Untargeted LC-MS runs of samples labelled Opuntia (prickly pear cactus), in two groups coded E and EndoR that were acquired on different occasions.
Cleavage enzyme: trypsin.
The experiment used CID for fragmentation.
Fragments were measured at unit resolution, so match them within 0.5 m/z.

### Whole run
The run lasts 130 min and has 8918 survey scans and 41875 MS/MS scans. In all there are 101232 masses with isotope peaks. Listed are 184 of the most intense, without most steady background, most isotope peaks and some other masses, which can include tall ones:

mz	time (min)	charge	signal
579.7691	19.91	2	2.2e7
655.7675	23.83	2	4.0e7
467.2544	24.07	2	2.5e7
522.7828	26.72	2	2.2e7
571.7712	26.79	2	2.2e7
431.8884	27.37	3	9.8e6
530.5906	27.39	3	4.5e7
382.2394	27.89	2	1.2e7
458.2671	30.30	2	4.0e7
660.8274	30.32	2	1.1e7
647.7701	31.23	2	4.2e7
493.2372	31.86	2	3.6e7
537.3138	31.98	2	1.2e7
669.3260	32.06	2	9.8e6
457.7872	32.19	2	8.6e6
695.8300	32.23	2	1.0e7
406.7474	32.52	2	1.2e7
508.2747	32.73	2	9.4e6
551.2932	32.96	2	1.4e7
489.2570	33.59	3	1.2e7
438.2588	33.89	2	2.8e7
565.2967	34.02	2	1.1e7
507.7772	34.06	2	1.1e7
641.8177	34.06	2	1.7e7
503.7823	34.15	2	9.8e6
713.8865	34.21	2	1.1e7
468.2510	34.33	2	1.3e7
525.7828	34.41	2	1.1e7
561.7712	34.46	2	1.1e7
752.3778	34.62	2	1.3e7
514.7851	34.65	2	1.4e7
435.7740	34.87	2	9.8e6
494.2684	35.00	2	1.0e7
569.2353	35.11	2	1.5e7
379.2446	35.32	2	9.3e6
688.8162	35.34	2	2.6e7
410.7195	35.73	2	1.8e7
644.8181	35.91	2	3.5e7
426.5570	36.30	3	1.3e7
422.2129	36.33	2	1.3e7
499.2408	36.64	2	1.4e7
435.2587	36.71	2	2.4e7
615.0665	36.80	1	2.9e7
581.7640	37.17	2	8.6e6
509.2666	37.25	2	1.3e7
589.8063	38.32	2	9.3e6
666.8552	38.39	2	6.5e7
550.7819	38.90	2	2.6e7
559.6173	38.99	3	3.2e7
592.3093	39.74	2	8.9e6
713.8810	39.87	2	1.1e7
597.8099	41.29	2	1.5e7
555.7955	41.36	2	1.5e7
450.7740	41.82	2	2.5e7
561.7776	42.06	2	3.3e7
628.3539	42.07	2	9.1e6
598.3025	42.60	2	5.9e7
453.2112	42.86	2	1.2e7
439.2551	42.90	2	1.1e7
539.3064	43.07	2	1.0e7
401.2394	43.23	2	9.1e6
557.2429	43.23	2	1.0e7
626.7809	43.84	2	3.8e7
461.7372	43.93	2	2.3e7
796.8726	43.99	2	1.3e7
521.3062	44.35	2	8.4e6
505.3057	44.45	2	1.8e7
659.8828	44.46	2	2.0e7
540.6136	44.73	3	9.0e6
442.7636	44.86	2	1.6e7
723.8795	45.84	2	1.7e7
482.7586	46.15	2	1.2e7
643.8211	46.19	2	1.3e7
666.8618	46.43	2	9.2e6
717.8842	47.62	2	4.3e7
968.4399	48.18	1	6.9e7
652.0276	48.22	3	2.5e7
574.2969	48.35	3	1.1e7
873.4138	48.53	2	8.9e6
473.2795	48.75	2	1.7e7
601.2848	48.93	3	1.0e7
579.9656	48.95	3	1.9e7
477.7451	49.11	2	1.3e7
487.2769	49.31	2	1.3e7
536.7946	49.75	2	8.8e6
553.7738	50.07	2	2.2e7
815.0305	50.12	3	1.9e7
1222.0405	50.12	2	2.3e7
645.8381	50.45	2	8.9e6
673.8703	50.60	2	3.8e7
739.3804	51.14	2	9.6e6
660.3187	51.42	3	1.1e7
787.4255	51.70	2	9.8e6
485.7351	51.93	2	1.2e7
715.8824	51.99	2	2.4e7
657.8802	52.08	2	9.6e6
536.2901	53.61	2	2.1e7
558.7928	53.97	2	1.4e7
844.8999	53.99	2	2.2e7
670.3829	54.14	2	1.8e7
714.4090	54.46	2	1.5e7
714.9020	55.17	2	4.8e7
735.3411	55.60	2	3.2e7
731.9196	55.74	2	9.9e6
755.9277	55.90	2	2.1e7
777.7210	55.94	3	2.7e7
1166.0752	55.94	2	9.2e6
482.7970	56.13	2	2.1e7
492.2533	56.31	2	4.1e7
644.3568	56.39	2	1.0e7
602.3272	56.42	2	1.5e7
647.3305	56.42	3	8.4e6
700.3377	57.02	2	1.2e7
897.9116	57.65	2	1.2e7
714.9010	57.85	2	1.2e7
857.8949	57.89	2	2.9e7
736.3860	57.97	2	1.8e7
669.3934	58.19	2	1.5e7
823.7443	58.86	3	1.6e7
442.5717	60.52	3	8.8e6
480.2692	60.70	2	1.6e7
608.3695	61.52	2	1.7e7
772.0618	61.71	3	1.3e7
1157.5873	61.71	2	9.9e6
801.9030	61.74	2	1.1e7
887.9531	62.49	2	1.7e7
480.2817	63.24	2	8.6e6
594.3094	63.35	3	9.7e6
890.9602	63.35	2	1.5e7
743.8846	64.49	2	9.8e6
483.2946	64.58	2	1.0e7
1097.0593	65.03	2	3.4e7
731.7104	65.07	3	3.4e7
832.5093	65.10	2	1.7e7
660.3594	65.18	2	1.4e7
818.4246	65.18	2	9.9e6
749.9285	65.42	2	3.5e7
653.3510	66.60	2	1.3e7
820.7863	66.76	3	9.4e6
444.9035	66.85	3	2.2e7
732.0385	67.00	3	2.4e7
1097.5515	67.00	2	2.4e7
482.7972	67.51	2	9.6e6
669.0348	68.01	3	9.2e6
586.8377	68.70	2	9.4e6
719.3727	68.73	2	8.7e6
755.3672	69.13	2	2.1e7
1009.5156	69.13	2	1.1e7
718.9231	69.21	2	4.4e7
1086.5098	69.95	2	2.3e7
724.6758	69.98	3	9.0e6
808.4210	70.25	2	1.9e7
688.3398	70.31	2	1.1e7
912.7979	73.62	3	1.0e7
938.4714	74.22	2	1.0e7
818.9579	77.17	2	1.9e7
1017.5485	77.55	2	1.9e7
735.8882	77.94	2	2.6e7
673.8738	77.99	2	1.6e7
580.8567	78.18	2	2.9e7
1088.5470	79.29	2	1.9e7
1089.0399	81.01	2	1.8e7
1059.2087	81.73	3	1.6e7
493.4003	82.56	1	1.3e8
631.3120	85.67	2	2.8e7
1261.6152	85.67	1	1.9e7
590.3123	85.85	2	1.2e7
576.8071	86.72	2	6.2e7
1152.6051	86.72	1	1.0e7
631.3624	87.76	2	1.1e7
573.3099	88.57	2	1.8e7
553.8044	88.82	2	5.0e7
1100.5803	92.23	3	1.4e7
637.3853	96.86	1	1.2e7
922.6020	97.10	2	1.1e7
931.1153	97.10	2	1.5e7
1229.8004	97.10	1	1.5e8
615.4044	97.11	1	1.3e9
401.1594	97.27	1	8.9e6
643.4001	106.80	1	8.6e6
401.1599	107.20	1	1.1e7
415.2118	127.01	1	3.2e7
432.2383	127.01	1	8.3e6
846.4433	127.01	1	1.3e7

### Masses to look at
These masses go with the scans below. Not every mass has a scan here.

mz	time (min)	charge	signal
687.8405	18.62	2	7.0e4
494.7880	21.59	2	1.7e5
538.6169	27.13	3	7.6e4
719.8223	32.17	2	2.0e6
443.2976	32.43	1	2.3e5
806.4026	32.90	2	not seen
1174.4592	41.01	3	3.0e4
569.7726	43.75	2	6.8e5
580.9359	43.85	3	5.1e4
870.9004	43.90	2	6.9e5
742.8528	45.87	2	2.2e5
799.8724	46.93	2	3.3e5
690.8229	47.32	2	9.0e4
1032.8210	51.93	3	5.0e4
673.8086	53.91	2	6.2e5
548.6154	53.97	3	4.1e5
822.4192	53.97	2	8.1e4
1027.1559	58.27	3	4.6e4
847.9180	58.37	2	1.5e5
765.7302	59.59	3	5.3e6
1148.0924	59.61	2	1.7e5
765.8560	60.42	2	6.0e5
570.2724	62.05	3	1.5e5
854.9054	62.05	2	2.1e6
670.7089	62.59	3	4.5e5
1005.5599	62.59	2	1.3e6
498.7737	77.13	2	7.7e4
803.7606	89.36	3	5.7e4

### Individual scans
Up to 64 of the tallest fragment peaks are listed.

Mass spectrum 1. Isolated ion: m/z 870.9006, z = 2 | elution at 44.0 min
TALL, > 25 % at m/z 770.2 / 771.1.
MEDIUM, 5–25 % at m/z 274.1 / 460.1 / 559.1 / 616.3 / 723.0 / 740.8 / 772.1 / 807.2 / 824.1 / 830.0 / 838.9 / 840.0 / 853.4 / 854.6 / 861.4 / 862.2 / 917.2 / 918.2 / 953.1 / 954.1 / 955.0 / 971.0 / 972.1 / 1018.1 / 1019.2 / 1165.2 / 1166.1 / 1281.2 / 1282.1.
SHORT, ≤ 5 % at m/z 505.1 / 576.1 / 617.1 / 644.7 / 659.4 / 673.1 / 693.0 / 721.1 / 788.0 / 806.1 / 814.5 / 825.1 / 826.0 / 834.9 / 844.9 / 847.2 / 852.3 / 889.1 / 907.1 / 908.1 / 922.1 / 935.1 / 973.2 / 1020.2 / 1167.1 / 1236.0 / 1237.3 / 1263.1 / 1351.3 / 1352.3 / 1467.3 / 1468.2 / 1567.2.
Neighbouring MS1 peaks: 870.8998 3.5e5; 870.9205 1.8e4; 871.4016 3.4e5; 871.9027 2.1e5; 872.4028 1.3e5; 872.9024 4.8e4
Identified fragments:
460.1 → y4
559.1 → y5 +V
673.1 → y7 +GG
770.2 → y8 +P
917.2 → y9 +M(ox)
1018.1 → y10 +T
1351.3 → y13 +DAM(ox)
505.1 → b4
576.1 → b5 +A
723.0 → b6 +M(ox)
824.1 → b7 +T
971.0 → b8 +M(ox)
1281.2 → b12
1467.3 → b14 +GE
806.1 → b7-H2O
953.1 → b8-H2O
771.1 → y8 13C
825.1 → b7 13C
918.2 → y9 13C
954.1 → b8-H2O 13C
972.1 → b8 13C
1019.2 → y10 13C
1282.1 → b12 13C
1352.3 → y13 13C
1468.2 → b14 13C
Proposed sequence: LFEDAM(ox)TM(ox)PGGVGEVR
Match probability: 0.99
Other contenders: none found

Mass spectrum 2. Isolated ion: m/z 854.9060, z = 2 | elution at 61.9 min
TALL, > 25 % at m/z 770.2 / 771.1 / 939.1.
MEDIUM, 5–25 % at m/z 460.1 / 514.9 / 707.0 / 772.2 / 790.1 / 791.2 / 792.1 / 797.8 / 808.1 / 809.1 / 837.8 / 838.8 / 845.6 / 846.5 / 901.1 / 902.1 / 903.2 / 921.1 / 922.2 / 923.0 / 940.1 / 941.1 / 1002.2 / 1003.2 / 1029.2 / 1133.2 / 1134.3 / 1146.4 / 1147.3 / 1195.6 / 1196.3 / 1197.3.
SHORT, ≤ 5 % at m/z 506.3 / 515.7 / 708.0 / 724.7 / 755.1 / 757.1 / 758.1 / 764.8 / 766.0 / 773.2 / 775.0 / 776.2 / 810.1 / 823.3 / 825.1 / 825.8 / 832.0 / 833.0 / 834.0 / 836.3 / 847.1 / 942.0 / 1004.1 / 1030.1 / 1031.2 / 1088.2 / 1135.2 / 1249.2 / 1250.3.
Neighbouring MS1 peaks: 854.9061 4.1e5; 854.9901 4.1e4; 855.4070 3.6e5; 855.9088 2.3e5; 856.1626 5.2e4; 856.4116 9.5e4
Against scan 1, the neutral mass is about 31.99 Da lighter. Recurring here: that scan's y4 and y8. Shifted by that mass: that scan's b8 to 939.1, b12 to 1249.2.
Identified fragments:
460.1 → y4
770.2 → y8
901.1 → y9 +M
1002.2 → y10 +T
707.0 → b6
808.1 → b7 +T
939.1 → b8 +M
1249.2 → b12
790.1 → b7-H2O
921.1 → b8-H2O
771.1 → y8 13C
791.2 → b7-H2O 13C
902.1 → y9 13C
940.1 → b8 13C
1250.3 → b12 13C
Proposed sequence: LFEDAMTMPGGVGEVR
Match probability: 0.90
Other contenders: none found

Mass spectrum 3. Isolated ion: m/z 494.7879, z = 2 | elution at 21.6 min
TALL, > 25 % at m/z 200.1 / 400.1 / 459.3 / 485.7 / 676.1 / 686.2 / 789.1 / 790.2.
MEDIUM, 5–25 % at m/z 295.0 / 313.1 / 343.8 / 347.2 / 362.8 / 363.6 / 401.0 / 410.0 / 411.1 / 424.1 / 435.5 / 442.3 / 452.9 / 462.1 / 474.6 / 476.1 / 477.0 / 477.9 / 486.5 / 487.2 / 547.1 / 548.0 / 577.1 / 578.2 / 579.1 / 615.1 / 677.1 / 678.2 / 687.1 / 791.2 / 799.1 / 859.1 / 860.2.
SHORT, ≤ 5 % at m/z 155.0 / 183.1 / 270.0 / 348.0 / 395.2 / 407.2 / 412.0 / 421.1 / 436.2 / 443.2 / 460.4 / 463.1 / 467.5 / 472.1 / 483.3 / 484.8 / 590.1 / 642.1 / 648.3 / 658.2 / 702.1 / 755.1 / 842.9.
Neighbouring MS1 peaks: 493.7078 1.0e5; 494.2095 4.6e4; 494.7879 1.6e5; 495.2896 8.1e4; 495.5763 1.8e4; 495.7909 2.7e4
Identified fragments:
347.2 → y3 +LSK
476.1 → y4 +E
547.1 → y5 +A
676.1 → y6 +E
789.1 → y7 +I
395.2 → y7^2
459.3 → y8^2 +K
200.1 → b2 +AK
313.1 → b3 +I
442.3 → b4 +E
642.1 → b6 +AE
658.2 → y6-H2O
183.1 → b2-NH3
295.0 → b3-H2O
424.1 → b4-H2O
485.7 → p-H2O^2
443.2 → b4 13C
548.0 → y5 13C
677.1 → y6 13C
790.2 → y7 13C
Proposed sequence: AKIEAELSK
Match probability: 0.99
Other contenders: none found

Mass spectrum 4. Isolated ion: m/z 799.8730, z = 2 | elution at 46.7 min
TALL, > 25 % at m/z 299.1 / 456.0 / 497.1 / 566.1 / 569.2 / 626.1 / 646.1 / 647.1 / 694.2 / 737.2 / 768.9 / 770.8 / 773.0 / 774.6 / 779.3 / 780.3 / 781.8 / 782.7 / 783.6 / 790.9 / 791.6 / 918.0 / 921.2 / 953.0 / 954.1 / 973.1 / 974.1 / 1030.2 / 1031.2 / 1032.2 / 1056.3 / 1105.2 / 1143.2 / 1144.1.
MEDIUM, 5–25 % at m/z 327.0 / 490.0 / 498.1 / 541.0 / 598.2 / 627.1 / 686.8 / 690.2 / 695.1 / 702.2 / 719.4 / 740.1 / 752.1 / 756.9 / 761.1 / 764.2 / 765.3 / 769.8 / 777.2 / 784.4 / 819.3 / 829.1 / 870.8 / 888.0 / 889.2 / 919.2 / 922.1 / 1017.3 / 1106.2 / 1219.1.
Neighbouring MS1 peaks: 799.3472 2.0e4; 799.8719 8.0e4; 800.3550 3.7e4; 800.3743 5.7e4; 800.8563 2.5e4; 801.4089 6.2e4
Identified fragments:
646.1 → y6
761.1 → y7 +D
973.1 → y9 +PD
1030.2 → y10 +G
1143.2 → y11 +L
327.0 → b2 +YY
456.0 → b3 +E
569.2 → b4 +L
626.1 → b5 +G
953.0 → b8 +PDD
299.1 → a2
541.0 → a4
598.2 → a5
790.9 → p-H2O^2
627.1 → b5 13C
954.1 → b8 13C
974.1 → y9 13C
1031.2 → y10 13C
Proposed sequence: YYELGPDDPPYAAK
Match probability: 0.90
Other contenders: none found

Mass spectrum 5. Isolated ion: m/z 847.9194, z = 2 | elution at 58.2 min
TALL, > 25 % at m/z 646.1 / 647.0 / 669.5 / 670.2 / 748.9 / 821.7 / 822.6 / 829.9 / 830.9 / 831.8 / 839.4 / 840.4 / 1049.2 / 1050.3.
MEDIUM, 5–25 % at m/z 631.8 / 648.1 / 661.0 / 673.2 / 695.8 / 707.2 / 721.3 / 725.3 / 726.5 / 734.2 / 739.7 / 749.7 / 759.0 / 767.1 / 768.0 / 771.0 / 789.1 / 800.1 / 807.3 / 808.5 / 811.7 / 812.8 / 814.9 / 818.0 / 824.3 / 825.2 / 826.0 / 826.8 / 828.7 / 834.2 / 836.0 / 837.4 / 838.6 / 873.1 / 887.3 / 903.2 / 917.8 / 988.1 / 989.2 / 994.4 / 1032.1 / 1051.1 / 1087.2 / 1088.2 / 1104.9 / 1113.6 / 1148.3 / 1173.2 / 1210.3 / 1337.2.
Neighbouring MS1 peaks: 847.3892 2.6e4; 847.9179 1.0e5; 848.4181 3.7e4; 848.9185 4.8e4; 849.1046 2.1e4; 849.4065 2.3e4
Identified fragments:
646.1 → y6
759.0 → y7 +L
873.1 → y8 +N
988.1 → y9 +D
1087.2 → y10 +V
669.5 → y12^2 +SY
707.2 → b6
1049.2 → b9 +DNL
838.6 → p-H2O^2
647.0 → y6 13C
989.2 → y9 13C
1050.3 → b9 13C
1088.2 → y10 13C
Proposed sequence: MIISYVDNLPTGDEK
Match probability: 0.90
Other contenders: none found

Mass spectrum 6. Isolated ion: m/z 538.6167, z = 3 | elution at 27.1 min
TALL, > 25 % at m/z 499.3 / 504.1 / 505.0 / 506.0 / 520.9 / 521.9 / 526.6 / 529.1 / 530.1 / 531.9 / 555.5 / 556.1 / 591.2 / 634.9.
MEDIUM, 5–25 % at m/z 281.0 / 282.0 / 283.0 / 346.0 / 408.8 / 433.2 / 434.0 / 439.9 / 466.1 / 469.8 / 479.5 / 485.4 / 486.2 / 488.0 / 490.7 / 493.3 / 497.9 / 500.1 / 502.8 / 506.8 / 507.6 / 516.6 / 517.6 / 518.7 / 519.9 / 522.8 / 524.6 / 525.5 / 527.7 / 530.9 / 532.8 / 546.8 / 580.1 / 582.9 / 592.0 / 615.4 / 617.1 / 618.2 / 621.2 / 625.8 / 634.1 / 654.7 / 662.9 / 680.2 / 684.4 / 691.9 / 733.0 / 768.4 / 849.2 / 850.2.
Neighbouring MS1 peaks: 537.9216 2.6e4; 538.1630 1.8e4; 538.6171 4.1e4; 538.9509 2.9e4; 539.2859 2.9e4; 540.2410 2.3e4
Identified fragments:
346.0 → y4
433.2 → y5 +S
504.1 → y6 +A
617.1 → y7 +I
408.8 → y9^2 +AQ
466.1 → y10^2 +D
499.3 → b9^2
556.1 → b10^2 +I
591.2 → b11^2 +A
634.9 → b12^2 +S
691.9 → b14^2 +GG
486.2 → y6-H2O
546.8 → b10-H2O^2
625.8 → b12-H2O^2
434.0 → y5 13C
Proposed sequence: LREQGVDAQIASGGGR
Match probability: 0.99
Other contenders: none found

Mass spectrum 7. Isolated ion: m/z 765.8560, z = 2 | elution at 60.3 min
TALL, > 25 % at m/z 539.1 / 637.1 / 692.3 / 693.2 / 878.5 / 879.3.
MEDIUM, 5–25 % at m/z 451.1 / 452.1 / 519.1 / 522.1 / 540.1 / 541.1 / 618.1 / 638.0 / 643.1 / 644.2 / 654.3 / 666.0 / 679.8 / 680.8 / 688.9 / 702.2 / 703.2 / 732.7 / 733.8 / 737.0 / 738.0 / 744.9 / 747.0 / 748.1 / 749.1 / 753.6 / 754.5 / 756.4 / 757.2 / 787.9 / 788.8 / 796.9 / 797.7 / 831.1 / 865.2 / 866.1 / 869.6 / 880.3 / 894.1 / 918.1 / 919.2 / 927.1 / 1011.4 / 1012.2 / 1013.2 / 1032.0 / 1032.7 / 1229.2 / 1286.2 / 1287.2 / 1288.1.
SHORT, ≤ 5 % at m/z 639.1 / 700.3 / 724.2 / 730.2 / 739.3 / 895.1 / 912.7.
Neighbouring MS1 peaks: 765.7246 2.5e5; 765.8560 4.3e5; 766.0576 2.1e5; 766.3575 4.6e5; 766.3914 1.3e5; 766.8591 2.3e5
Identified fragments:
451.1 → y3 +YLR
637.1 → y5 +GE
865.2 → y7 +VE
1012.2 → y8 +F
1229.2 → y10 +GC(cam)
1286.2 → y11 +G
692.3 → y12^2 +P
519.1 → b5
666.0 → b6 +F
894.1 → b8 +VE
747.0 → b7-H2O
748.1 → y6-H2O or b7-NH3
638.0 → y5 13C
866.1 → y7 13C
895.1 → b8 13C
1013.2 → y8 13C
Proposed sequence: FPGGC(cam)FVEGEYLR
Match probability: 0.99
Other contenders: none found

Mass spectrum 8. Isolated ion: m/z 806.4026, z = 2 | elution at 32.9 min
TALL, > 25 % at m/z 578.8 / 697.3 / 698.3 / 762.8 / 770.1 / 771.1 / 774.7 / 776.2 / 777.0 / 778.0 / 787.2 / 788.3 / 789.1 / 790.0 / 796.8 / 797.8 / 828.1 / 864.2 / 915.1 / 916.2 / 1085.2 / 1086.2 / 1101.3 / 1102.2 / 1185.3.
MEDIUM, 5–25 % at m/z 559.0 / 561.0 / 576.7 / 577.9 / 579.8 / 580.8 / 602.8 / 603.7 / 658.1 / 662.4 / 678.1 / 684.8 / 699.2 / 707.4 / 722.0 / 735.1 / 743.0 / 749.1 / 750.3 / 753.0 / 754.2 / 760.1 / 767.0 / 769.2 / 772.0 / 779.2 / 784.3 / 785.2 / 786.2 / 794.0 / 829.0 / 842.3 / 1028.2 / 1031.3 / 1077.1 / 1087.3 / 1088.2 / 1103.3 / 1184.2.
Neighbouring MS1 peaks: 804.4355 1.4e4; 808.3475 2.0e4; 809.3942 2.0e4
Identified fragments:
771.1 → y7
828.1 → y8 +G
915.1 → y9 +S
1028.2 → y10 +I
1085.2 → y11 +G
1184.2 → y12 +V
697.3 → b8
784.3 → b9 +S
772.0 → y7 13C
916.2 → y9 13C
1086.2 → y11 13C
Proposed sequence: AGAEVVGISGDDVASHK
Match probability: 0.90
Other contenders: none found

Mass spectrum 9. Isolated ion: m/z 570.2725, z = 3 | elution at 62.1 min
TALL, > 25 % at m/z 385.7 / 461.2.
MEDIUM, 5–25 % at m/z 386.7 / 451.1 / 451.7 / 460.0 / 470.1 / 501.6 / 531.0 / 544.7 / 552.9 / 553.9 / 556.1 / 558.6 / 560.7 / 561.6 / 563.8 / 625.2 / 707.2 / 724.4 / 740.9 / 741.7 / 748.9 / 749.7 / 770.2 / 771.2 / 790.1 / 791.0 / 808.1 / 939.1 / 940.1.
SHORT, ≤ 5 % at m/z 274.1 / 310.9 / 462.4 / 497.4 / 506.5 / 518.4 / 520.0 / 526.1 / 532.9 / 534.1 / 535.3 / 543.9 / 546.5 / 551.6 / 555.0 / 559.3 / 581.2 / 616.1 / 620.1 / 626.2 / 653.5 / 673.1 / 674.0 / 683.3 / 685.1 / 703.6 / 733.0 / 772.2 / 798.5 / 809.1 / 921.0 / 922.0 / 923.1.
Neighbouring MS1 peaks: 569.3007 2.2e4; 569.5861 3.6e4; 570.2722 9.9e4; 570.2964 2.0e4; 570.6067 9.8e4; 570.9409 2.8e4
The same neutral mass as scan 2, in a different charge state and at about the same time. The peaks in common include that scan's b6, b7, b8, y4 and y8.
Identified fragments:
274.1 → y2 +VR
460.0 → y4 +GE
673.1 → y7 +GGV
770.2 → y8 +P
385.7 → y8^2
451.1 → y9^2 +M
501.6 → y10^2 +T
707.2 → b6
808.1 → b7 +T
939.1 → b8 +M
625.2 → b12^2
461.2 → b8-H2O^2
771.2 → y8 13C
809.1 → b7 13C
940.1 → b8 13C
Proposed sequence: LFEDAMTMPGGVGEVR
Match probability: 0.99
Other contenders: none found

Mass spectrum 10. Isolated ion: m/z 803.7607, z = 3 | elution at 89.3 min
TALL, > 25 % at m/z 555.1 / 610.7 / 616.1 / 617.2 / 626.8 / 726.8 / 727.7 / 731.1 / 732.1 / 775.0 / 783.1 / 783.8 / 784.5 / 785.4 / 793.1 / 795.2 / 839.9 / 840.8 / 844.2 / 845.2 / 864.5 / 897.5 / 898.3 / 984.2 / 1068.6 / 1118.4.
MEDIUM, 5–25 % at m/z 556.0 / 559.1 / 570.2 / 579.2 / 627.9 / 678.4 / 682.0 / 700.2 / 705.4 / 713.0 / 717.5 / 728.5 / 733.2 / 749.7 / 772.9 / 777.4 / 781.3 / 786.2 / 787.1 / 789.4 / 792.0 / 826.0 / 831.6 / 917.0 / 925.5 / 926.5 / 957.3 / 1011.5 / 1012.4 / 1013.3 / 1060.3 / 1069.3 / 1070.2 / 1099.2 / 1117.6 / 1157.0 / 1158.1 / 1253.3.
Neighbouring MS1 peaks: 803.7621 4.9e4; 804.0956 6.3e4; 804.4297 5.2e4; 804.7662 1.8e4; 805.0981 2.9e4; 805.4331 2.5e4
Identified fragments:
559.1 → y5
616.1 → y6 +G
731.1 → y7 +D
844.2 → y8 +I
957.3 → y9 +L
626.8 → y12^2 +PVV
700.2 → y13^2 +F
579.2 → b9^2
726.8 → b12^2 +PVV
783.8 → b13^2 +L
839.9 → b14^2 +I
897.5 → b15^2 +D
1068.6 → b19^2
1118.4 → b20^2 +V
617.2 → y6 13C
732.1 → y7 13C
Proposed sequence: RMPTFFETFPVVLIDGDGIVR
Match probability: 0.99
Other contenders: none found

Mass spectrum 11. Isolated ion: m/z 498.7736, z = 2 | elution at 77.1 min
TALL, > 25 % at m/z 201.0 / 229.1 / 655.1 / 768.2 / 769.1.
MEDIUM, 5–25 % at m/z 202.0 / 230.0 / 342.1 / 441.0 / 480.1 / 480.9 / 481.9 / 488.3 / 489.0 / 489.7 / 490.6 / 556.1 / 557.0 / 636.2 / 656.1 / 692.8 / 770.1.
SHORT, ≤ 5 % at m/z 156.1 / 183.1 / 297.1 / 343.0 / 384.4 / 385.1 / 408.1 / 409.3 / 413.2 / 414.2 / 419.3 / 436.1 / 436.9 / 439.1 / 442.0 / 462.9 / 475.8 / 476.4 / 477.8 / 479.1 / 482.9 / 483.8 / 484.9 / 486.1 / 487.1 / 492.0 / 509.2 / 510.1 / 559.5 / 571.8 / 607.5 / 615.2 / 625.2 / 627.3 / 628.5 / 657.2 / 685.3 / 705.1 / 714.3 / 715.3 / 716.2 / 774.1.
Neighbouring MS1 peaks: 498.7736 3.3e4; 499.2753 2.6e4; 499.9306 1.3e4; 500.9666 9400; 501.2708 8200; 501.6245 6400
Identified fragments:
655.1 → y5
768.2 → y6 +L
229.1 → b2 +DI
342.1 → b3 +L
201.0 → a2
441.0 → y3 or b4
556.1 → y4 or b5
489.7 → p-H2O^2
656.1 → y5 13C
769.1 → y6 13C
Proposed sequence: DILVDFFK
Match probability: 0.85
Other contenders: none found

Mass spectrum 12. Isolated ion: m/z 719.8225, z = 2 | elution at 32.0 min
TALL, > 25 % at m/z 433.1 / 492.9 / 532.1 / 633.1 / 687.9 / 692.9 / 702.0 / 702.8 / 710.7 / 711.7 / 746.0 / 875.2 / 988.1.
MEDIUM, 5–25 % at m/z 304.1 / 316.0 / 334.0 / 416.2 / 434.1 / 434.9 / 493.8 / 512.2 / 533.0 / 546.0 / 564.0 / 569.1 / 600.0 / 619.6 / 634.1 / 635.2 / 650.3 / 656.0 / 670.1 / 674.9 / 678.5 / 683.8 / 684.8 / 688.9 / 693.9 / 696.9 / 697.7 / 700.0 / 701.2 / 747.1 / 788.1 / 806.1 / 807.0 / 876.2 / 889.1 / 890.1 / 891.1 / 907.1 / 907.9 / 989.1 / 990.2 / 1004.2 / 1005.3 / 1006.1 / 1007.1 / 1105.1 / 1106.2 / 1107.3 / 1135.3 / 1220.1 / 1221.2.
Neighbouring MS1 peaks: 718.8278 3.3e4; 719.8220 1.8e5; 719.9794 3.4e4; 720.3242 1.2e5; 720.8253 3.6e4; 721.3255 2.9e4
Identified fragments:
304.1 → y2 +ER
433.1 → y3 +E
532.1 → y4 +V
633.1 → y5 +T
746.0 → y6 +L
875.2 → y7 +E
1004.2 → y8 +E
564.0 → b5
692.9 → b6 +E
806.1 → b7 +L
907.1 → b8 +T
1006.1 → b9 +V
1135.3 → b10 +E
546.0 → b5-H2O
674.9 → b6-H2O
788.1 → b7-H2O
889.1 → b8-H2O
988.1 → b9-H2O
710.7 → p-H2O^2
434.1 → y3 13C
533.0 → y4 13C
634.1 → y5 13C
693.9 → b6 13C
747.1 → y6 13C
807.0 → b7 13C
876.2 → y7 13C
890.1 → b8-H2O 13C
907.9 → b8 13C
989.1 → b9-H2O 13C
1005.3 → y8 13C
1007.1 → b9 13C
Proposed sequence: M(ox)TDAEELTVEER
Match probability: 0.99
Other contenders: none found

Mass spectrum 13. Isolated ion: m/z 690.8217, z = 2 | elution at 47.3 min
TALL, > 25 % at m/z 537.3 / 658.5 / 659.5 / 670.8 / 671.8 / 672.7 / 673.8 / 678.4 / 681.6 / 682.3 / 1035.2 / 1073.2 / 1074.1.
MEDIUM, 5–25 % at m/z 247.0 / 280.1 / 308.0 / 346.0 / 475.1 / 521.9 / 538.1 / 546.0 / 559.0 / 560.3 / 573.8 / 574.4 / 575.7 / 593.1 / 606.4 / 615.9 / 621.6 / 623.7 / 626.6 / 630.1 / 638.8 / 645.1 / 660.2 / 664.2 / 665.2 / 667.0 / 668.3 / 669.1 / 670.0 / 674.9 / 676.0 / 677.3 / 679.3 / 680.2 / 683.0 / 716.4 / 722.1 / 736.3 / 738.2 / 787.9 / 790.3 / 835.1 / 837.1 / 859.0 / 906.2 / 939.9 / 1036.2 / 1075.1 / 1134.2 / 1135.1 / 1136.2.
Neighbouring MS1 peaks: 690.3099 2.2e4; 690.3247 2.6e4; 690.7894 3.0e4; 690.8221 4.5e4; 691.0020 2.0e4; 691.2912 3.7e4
Identified fragments:
521.9 → y4
593.1 → y5 +A
722.1 → y6 +E
835.1 → y7 +L
906.2 → y8 +A
1035.2 → y9 +E
1134.2 → y10 +V
247.0 → b2 +M(ox)V
346.0 → b3 +V
475.1 → b4 +E
546.0 → b5 +A
681.6 → p-H2O^2
1036.2 → y9 13C
Proposed sequence: M(ox)VVEALEAMDEK
Match probability: 0.99
Other contenders: none found

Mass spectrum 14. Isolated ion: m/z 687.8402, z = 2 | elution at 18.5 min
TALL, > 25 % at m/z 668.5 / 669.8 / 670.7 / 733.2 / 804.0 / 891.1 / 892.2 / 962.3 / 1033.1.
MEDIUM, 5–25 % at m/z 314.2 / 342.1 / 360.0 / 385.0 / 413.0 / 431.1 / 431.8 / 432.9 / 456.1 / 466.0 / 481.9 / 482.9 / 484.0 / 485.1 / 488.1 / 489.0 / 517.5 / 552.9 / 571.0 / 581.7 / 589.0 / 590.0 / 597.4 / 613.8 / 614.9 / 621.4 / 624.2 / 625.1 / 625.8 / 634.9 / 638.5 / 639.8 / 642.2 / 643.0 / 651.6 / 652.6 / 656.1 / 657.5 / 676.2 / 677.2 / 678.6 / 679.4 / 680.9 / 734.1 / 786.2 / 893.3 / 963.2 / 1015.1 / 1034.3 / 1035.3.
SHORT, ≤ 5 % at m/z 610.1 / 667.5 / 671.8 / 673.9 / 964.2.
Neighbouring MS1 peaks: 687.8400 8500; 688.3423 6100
Identified fragments:
360.0 → y3 +ANR
488.1 → y4 +Q
589.0 → y5 +T
676.2 → y6 +S
733.2 → y7 +G
804.0 → y8 +A
891.1 → y9 +S
962.3 → y10 +A
1033.1 → y11 +A
342.1 → b5
413.0 → b6 +A
484.0 → b7 +A
571.0 → b8 +S
642.2 → b9 +A
466.0 → b7-H2O
552.9 → b8-H2O
385.0 → a6
456.1 → a7
678.6 → p-H2O^2
734.1 → y7 13C
892.2 → y9 13C
963.2 → y10 13C
1034.3 → y11 13C
Proposed sequence: AGGGVAASAGSTQANR
Match probability: 0.99
Other contenders: none found

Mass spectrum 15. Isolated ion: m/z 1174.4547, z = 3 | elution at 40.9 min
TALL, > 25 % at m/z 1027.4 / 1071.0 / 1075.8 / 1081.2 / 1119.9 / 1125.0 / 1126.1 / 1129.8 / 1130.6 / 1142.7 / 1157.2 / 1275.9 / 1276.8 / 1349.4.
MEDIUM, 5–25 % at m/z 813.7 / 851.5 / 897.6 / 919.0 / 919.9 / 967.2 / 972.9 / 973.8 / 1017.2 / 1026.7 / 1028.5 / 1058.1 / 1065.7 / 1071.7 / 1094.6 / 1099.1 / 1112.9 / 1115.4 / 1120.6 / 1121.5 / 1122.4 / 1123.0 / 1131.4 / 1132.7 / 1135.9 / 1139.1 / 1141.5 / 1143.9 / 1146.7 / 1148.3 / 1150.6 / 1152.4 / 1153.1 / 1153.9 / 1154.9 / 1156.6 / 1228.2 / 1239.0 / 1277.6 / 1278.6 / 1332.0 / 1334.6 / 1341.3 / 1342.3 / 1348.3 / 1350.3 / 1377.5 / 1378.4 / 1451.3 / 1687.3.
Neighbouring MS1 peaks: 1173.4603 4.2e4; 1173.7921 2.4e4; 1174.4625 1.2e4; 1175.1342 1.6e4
Identified fragments:
1071.7 → y18^2
1135.9 → y19^2 +E
1157.2 → b22^2
1334.6 → b25-H2O^2
Proposed sequence: SPEESSDSSSSIGESSENEEEEEEDDAVSC(cam)QR picked at isotope +1
Match probability: 0.60
Other contenders: none found

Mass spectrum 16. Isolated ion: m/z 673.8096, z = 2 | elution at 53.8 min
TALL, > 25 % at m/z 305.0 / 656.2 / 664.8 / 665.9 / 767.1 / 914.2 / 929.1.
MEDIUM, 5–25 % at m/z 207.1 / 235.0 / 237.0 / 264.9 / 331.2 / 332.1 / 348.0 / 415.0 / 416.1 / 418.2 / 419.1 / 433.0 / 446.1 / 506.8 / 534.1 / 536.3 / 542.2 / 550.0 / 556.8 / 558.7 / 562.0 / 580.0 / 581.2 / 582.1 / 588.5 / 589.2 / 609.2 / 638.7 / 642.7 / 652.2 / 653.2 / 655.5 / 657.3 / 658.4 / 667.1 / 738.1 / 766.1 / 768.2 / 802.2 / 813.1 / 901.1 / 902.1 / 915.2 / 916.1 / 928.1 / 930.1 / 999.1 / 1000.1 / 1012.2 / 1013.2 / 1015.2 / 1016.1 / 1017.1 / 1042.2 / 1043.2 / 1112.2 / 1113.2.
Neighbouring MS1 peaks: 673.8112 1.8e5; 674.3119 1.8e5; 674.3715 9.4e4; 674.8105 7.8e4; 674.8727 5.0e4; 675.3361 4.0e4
Identified fragments:
305.0 → y3 +TGK
418.2 → y4 +I
581.2 → y5 +Y
652.2 → y6 +A
767.1 → y7 +D
914.2 → y8 +F
1015.2 → y9 +T
558.7 → y10^2 +T
433.0 → b4
580.0 → b5 +F
766.1 → b7 +DA
929.1 → b8 +Y
1042.2 → b9 +I
415.0 → b4-H2O
562.0 → b5-H2O
664.8 → p-H2O^2
416.1 → b4-H2O 13C
582.1 → y5 13C
653.2 → y6 13C
768.2 → y7 13C
915.2 → y8 13C
930.1 → b8 13C
1043.2 → b9 13C
Proposed sequence: DDTTFDAYITGK
Match probability: 0.99
Other contenders: none found

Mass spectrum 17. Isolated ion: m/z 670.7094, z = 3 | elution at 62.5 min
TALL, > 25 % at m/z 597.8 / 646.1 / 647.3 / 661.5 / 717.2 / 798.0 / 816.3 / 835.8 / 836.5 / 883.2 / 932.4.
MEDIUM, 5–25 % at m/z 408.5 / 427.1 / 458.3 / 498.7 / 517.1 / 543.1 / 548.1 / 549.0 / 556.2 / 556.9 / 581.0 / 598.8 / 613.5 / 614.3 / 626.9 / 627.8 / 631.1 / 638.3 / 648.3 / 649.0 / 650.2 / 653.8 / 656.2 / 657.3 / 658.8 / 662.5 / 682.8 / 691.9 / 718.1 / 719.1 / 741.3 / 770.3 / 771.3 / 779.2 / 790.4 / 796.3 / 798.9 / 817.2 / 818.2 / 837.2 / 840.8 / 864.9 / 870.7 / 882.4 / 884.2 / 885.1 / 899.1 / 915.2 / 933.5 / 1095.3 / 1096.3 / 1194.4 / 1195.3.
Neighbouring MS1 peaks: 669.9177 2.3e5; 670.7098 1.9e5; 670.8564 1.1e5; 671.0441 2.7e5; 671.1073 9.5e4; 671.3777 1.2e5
Identified fragments:
517.1 → y5
646.1 → y6 +E
717.2 → y7 +A
816.3 → y8 +V
915.2 → y9 +V
458.3 → y9^2
556.2 → y11^2 +PV
427.1 → b4
656.2 → b6 +TQ
548.1 → b11^2
1194.4 → b12 +V
597.8 → b12^2
647.3 → b13^2 +V
682.8 → b14^2 +A
932.4 → b19^2
498.7 → b10^2 or y10-H2O^2
638.3 → b6-H2O or b13-H2O^2
718.1 → y7 13C
817.2 → y8 13C
1195.3 → b12 13C
Proposed sequence: ITVITQGADPVVVAEDGVVK
Match probability: 0.99
Other contenders: none found

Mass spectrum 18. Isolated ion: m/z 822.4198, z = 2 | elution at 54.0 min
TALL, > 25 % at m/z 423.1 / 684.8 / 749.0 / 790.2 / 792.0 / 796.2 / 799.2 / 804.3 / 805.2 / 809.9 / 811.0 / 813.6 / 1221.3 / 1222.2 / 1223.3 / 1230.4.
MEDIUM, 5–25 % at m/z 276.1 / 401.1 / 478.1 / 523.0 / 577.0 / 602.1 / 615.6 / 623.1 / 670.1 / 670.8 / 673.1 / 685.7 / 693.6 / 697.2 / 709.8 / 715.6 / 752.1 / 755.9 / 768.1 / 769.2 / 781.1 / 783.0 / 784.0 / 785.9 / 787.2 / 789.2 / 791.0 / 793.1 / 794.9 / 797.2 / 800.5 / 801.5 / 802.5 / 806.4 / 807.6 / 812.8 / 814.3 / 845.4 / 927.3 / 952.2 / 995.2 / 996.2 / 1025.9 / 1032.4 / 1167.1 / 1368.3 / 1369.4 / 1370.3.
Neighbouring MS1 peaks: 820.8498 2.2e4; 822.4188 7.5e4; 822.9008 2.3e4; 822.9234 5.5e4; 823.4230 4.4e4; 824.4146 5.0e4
Identified fragments:
623.1 → y5
752.1 → y6 +E
995.2 → y9 +GSV
1221.3 → y11 +PE
423.1 → b3 +FKF
276.1 → y2 or b2
684.8 → y12^2 or b12^2
1368.3 → y12 or b12
1222.2 → y11 13C
Proposed sequence: FKFPEGSVELYAEK
Match probability: 0.99
Other contenders: none found

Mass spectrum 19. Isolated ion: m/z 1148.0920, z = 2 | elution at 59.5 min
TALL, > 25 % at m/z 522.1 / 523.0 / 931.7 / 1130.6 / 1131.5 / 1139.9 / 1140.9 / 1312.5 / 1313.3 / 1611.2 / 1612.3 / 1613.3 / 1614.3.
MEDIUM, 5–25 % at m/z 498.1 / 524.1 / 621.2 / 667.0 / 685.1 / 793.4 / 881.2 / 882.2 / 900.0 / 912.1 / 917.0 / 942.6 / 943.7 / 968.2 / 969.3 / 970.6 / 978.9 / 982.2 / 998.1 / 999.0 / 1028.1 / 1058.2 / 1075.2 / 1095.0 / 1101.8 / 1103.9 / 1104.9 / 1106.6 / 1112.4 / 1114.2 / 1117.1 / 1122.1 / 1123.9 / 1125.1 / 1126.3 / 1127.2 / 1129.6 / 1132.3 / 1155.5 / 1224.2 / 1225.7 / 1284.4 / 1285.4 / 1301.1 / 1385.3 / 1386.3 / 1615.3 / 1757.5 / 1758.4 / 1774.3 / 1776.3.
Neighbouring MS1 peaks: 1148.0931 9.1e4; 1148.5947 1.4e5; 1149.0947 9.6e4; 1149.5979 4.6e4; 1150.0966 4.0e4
Identified fragments:
1612.3 → y14
1774.3 → b17
1613.3 → y14 13C
Proposed sequence: QLVASGKPENFGGEFLVPSYR
Match probability: 0.90
Other contenders: none found

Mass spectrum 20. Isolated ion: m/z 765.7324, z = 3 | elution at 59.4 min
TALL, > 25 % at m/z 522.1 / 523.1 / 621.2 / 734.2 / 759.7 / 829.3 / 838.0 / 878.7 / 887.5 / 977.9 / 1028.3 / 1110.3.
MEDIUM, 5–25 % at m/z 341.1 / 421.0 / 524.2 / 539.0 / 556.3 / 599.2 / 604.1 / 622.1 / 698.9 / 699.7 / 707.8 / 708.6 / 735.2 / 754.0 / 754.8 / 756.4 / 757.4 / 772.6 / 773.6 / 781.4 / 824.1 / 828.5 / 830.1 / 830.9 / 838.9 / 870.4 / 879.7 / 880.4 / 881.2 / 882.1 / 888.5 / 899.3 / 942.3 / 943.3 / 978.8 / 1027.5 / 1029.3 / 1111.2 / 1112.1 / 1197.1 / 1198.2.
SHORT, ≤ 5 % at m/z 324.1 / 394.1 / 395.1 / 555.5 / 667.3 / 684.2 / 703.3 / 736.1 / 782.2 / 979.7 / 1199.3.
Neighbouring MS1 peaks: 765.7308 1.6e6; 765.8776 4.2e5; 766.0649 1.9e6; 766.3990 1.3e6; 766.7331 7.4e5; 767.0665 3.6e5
Identified fragments:
522.1 → y4
621.2 → y5 +V
734.2 → y6 +L
870.4 → y15^2
899.3 → y16^2 +G
942.3 → y17^2 +S
977.9 → y18^2 +A
1027.5 → y19^2 +V
341.1 → b3 +QLV
556.3 → b6 +ASG
707.8 → b14^2
838.0 → b16^2 +FL
887.5 → b17^2 +V
604.1 → y5-NH3
324.1 → b3-NH3
394.1 → b4-H2O
395.1 → b4-NH3
667.3 → b7-NH3
698.9 → b14-H2O^2
781.4 → b15^2 or b8
829.3 → b16-NH3^2 or b16-H2O^2
759.7 → p-H2O^3
523.1 → y4 13C
622.1 → y5 13C
735.2 → y6 13C
Proposed sequence: QLVASGKPENFGGEFLVPSYR
Match probability: 0.99
Other contenders: none found

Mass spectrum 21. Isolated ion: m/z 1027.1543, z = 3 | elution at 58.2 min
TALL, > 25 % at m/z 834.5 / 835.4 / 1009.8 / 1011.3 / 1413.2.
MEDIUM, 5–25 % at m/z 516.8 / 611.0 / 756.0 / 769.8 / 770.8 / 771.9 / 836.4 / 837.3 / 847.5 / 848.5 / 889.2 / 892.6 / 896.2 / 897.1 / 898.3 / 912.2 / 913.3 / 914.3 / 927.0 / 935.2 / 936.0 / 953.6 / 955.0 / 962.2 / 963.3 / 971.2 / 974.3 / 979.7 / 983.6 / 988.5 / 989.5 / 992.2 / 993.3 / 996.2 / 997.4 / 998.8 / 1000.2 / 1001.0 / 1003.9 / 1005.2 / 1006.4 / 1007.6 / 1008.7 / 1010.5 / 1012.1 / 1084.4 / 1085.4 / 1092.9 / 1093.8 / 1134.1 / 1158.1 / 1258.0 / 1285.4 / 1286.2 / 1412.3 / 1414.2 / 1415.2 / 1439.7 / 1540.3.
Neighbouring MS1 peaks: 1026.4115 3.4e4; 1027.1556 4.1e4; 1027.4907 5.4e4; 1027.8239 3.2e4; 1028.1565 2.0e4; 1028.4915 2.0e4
Identified fragments:
896.2 → y8
1010.5 → y9 +N
1285.4 → y12 +GAF
834.5 → y16^2
1134.1 → y22^2
847.5 → b17^2
898.3 → b18^2 +T
962.2 → b20^2 +GA
1092.9 → b22^2 +FN
1258.0 → b25^2 +PAY
1007.6 → b10-H2O
889.2 → b18-H2O^2
1286.2 → y12 13C
Proposed sequence: VSTVHSMAVLGQSDPPSTGAFNPAYADTMK
Match probability: 0.90
Other contenders: none found

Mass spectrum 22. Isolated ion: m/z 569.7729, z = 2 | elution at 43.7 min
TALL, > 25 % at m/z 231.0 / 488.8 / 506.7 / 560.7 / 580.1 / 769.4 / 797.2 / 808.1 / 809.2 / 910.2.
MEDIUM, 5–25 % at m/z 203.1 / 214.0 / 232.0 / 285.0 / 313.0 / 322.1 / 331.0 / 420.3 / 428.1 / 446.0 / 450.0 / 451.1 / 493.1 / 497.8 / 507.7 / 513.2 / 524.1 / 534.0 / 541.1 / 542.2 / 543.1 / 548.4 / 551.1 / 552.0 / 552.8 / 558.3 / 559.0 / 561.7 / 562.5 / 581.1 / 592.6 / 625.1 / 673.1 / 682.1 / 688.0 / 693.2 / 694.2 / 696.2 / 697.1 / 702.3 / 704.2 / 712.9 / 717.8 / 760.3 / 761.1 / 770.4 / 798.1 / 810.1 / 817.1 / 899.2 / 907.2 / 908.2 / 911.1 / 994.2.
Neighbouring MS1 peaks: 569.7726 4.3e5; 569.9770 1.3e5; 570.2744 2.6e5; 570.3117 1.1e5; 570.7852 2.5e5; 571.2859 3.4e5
Identified fragments:
322.1 → y2 +FR
451.1 → y3 +E
580.1 → y4 +E
693.2 → y5 +L
808.1 → y6 +D
907.2 → y7 +V
497.8 → y8^2 +S
331.0 → b4
446.0 → b5 +D
559.0 → b6 +L
688.0 → b7 +E
817.1 → b8 +E
488.8 → y8-H2O^2
313.0 → b4-H2O
428.1 → b5-H2O
541.1 → b6-H2O
560.7 → p-H2O^2
581.1 → y4 13C
694.2 → y5 13C
809.2 → y6 13C
908.2 → y7 13C
Proposed sequence: SGSVDLEEFR
Match probability: 0.99
Other contenders: none found

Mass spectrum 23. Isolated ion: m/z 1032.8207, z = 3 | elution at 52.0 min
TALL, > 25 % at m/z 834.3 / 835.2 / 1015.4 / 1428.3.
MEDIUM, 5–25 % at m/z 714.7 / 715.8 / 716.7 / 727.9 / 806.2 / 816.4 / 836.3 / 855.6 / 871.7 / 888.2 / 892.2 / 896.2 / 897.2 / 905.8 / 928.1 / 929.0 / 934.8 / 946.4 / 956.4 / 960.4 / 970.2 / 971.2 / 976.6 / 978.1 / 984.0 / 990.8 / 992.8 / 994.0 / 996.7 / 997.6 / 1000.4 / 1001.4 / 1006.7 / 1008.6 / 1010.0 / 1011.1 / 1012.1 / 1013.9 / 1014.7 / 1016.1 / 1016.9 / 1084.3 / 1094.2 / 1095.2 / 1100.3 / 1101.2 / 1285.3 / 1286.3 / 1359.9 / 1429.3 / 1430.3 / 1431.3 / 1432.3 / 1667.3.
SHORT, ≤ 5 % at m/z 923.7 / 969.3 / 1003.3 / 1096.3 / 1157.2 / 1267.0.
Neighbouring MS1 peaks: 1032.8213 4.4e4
Identified fragments:
727.9 → y6
896.2 → y8 +PA
1010.0 → y9 +N
1157.2 → y10 +F
1285.3 → y12 +GA
1667.3 → y16
834.3 → y16^2
1084.3 → y21^2
1286.3 → y25^2
928.1 → b9
1428.3 → b14
714.7 → b14^2
905.8 → b18^2
1100.3 → b22^2
970.2 → b20^2 or y28^3
897.2 → y8 13C
1011.1 → y9 13C
1429.3 → b14 13C
Proposed sequence: VSTVHSM(ox)AVLGQSDPPSTGAFNPAYADTMK picked at isotope +1
Match probability: 0.90
Other contenders: none found

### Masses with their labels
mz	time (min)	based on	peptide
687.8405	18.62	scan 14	AGGGVAASAGSTQANR
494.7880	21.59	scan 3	AKIEAELSK
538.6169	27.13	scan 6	LREQGVDAQIASGGGR
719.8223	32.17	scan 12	M(ox)TDAEELTVEER
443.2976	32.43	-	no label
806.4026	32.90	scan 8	AGAEVVGISGDDVASHK
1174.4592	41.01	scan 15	SPEESSDSSSSIGESSENEEEEEEDDAVSC(cam)QR picked at isotope +1 (uncertain)
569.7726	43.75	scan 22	SGSVDLEEFR
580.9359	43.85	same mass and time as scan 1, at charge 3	LFEDAM(ox)TM(ox)PGGVGEVR
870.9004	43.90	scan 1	LFEDAM(ox)TM(ox)PGGVGEVR
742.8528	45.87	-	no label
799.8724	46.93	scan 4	YYELGPDDPPYAAK
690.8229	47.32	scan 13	M(ox)VVEALEAMDEK
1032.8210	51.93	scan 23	VSTVHSM(ox)AVLGQSDPPSTGAFNPAYADTMK picked at isotope +1
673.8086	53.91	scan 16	DDTTFDAYITGK
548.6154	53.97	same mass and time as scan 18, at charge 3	FKFPEGSVELYAEK
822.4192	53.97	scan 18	FKFPEGSVELYAEK
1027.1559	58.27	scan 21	VSTVHSMAVLGQSDPPSTGAFNPAYADTMK
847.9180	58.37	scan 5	MIISYVDNLPTGDEK
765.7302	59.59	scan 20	QLVASGKPENFGGEFLVPSYR
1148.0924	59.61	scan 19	QLVASGKPENFGGEFLVPSYR
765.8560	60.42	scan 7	FPGGC(cam)FVEGEYLR
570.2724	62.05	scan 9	LFEDAMTMPGGVGEVR
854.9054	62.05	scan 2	LFEDAMTMPGGVGEVR
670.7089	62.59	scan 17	ITVITQGADPVVVAEDGVVK
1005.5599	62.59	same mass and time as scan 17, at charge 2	ITVITQGADPVVVAEDGVVK
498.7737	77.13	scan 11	DILVDFFK
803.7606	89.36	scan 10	RMPTFFETFPVVLIDGDGIVR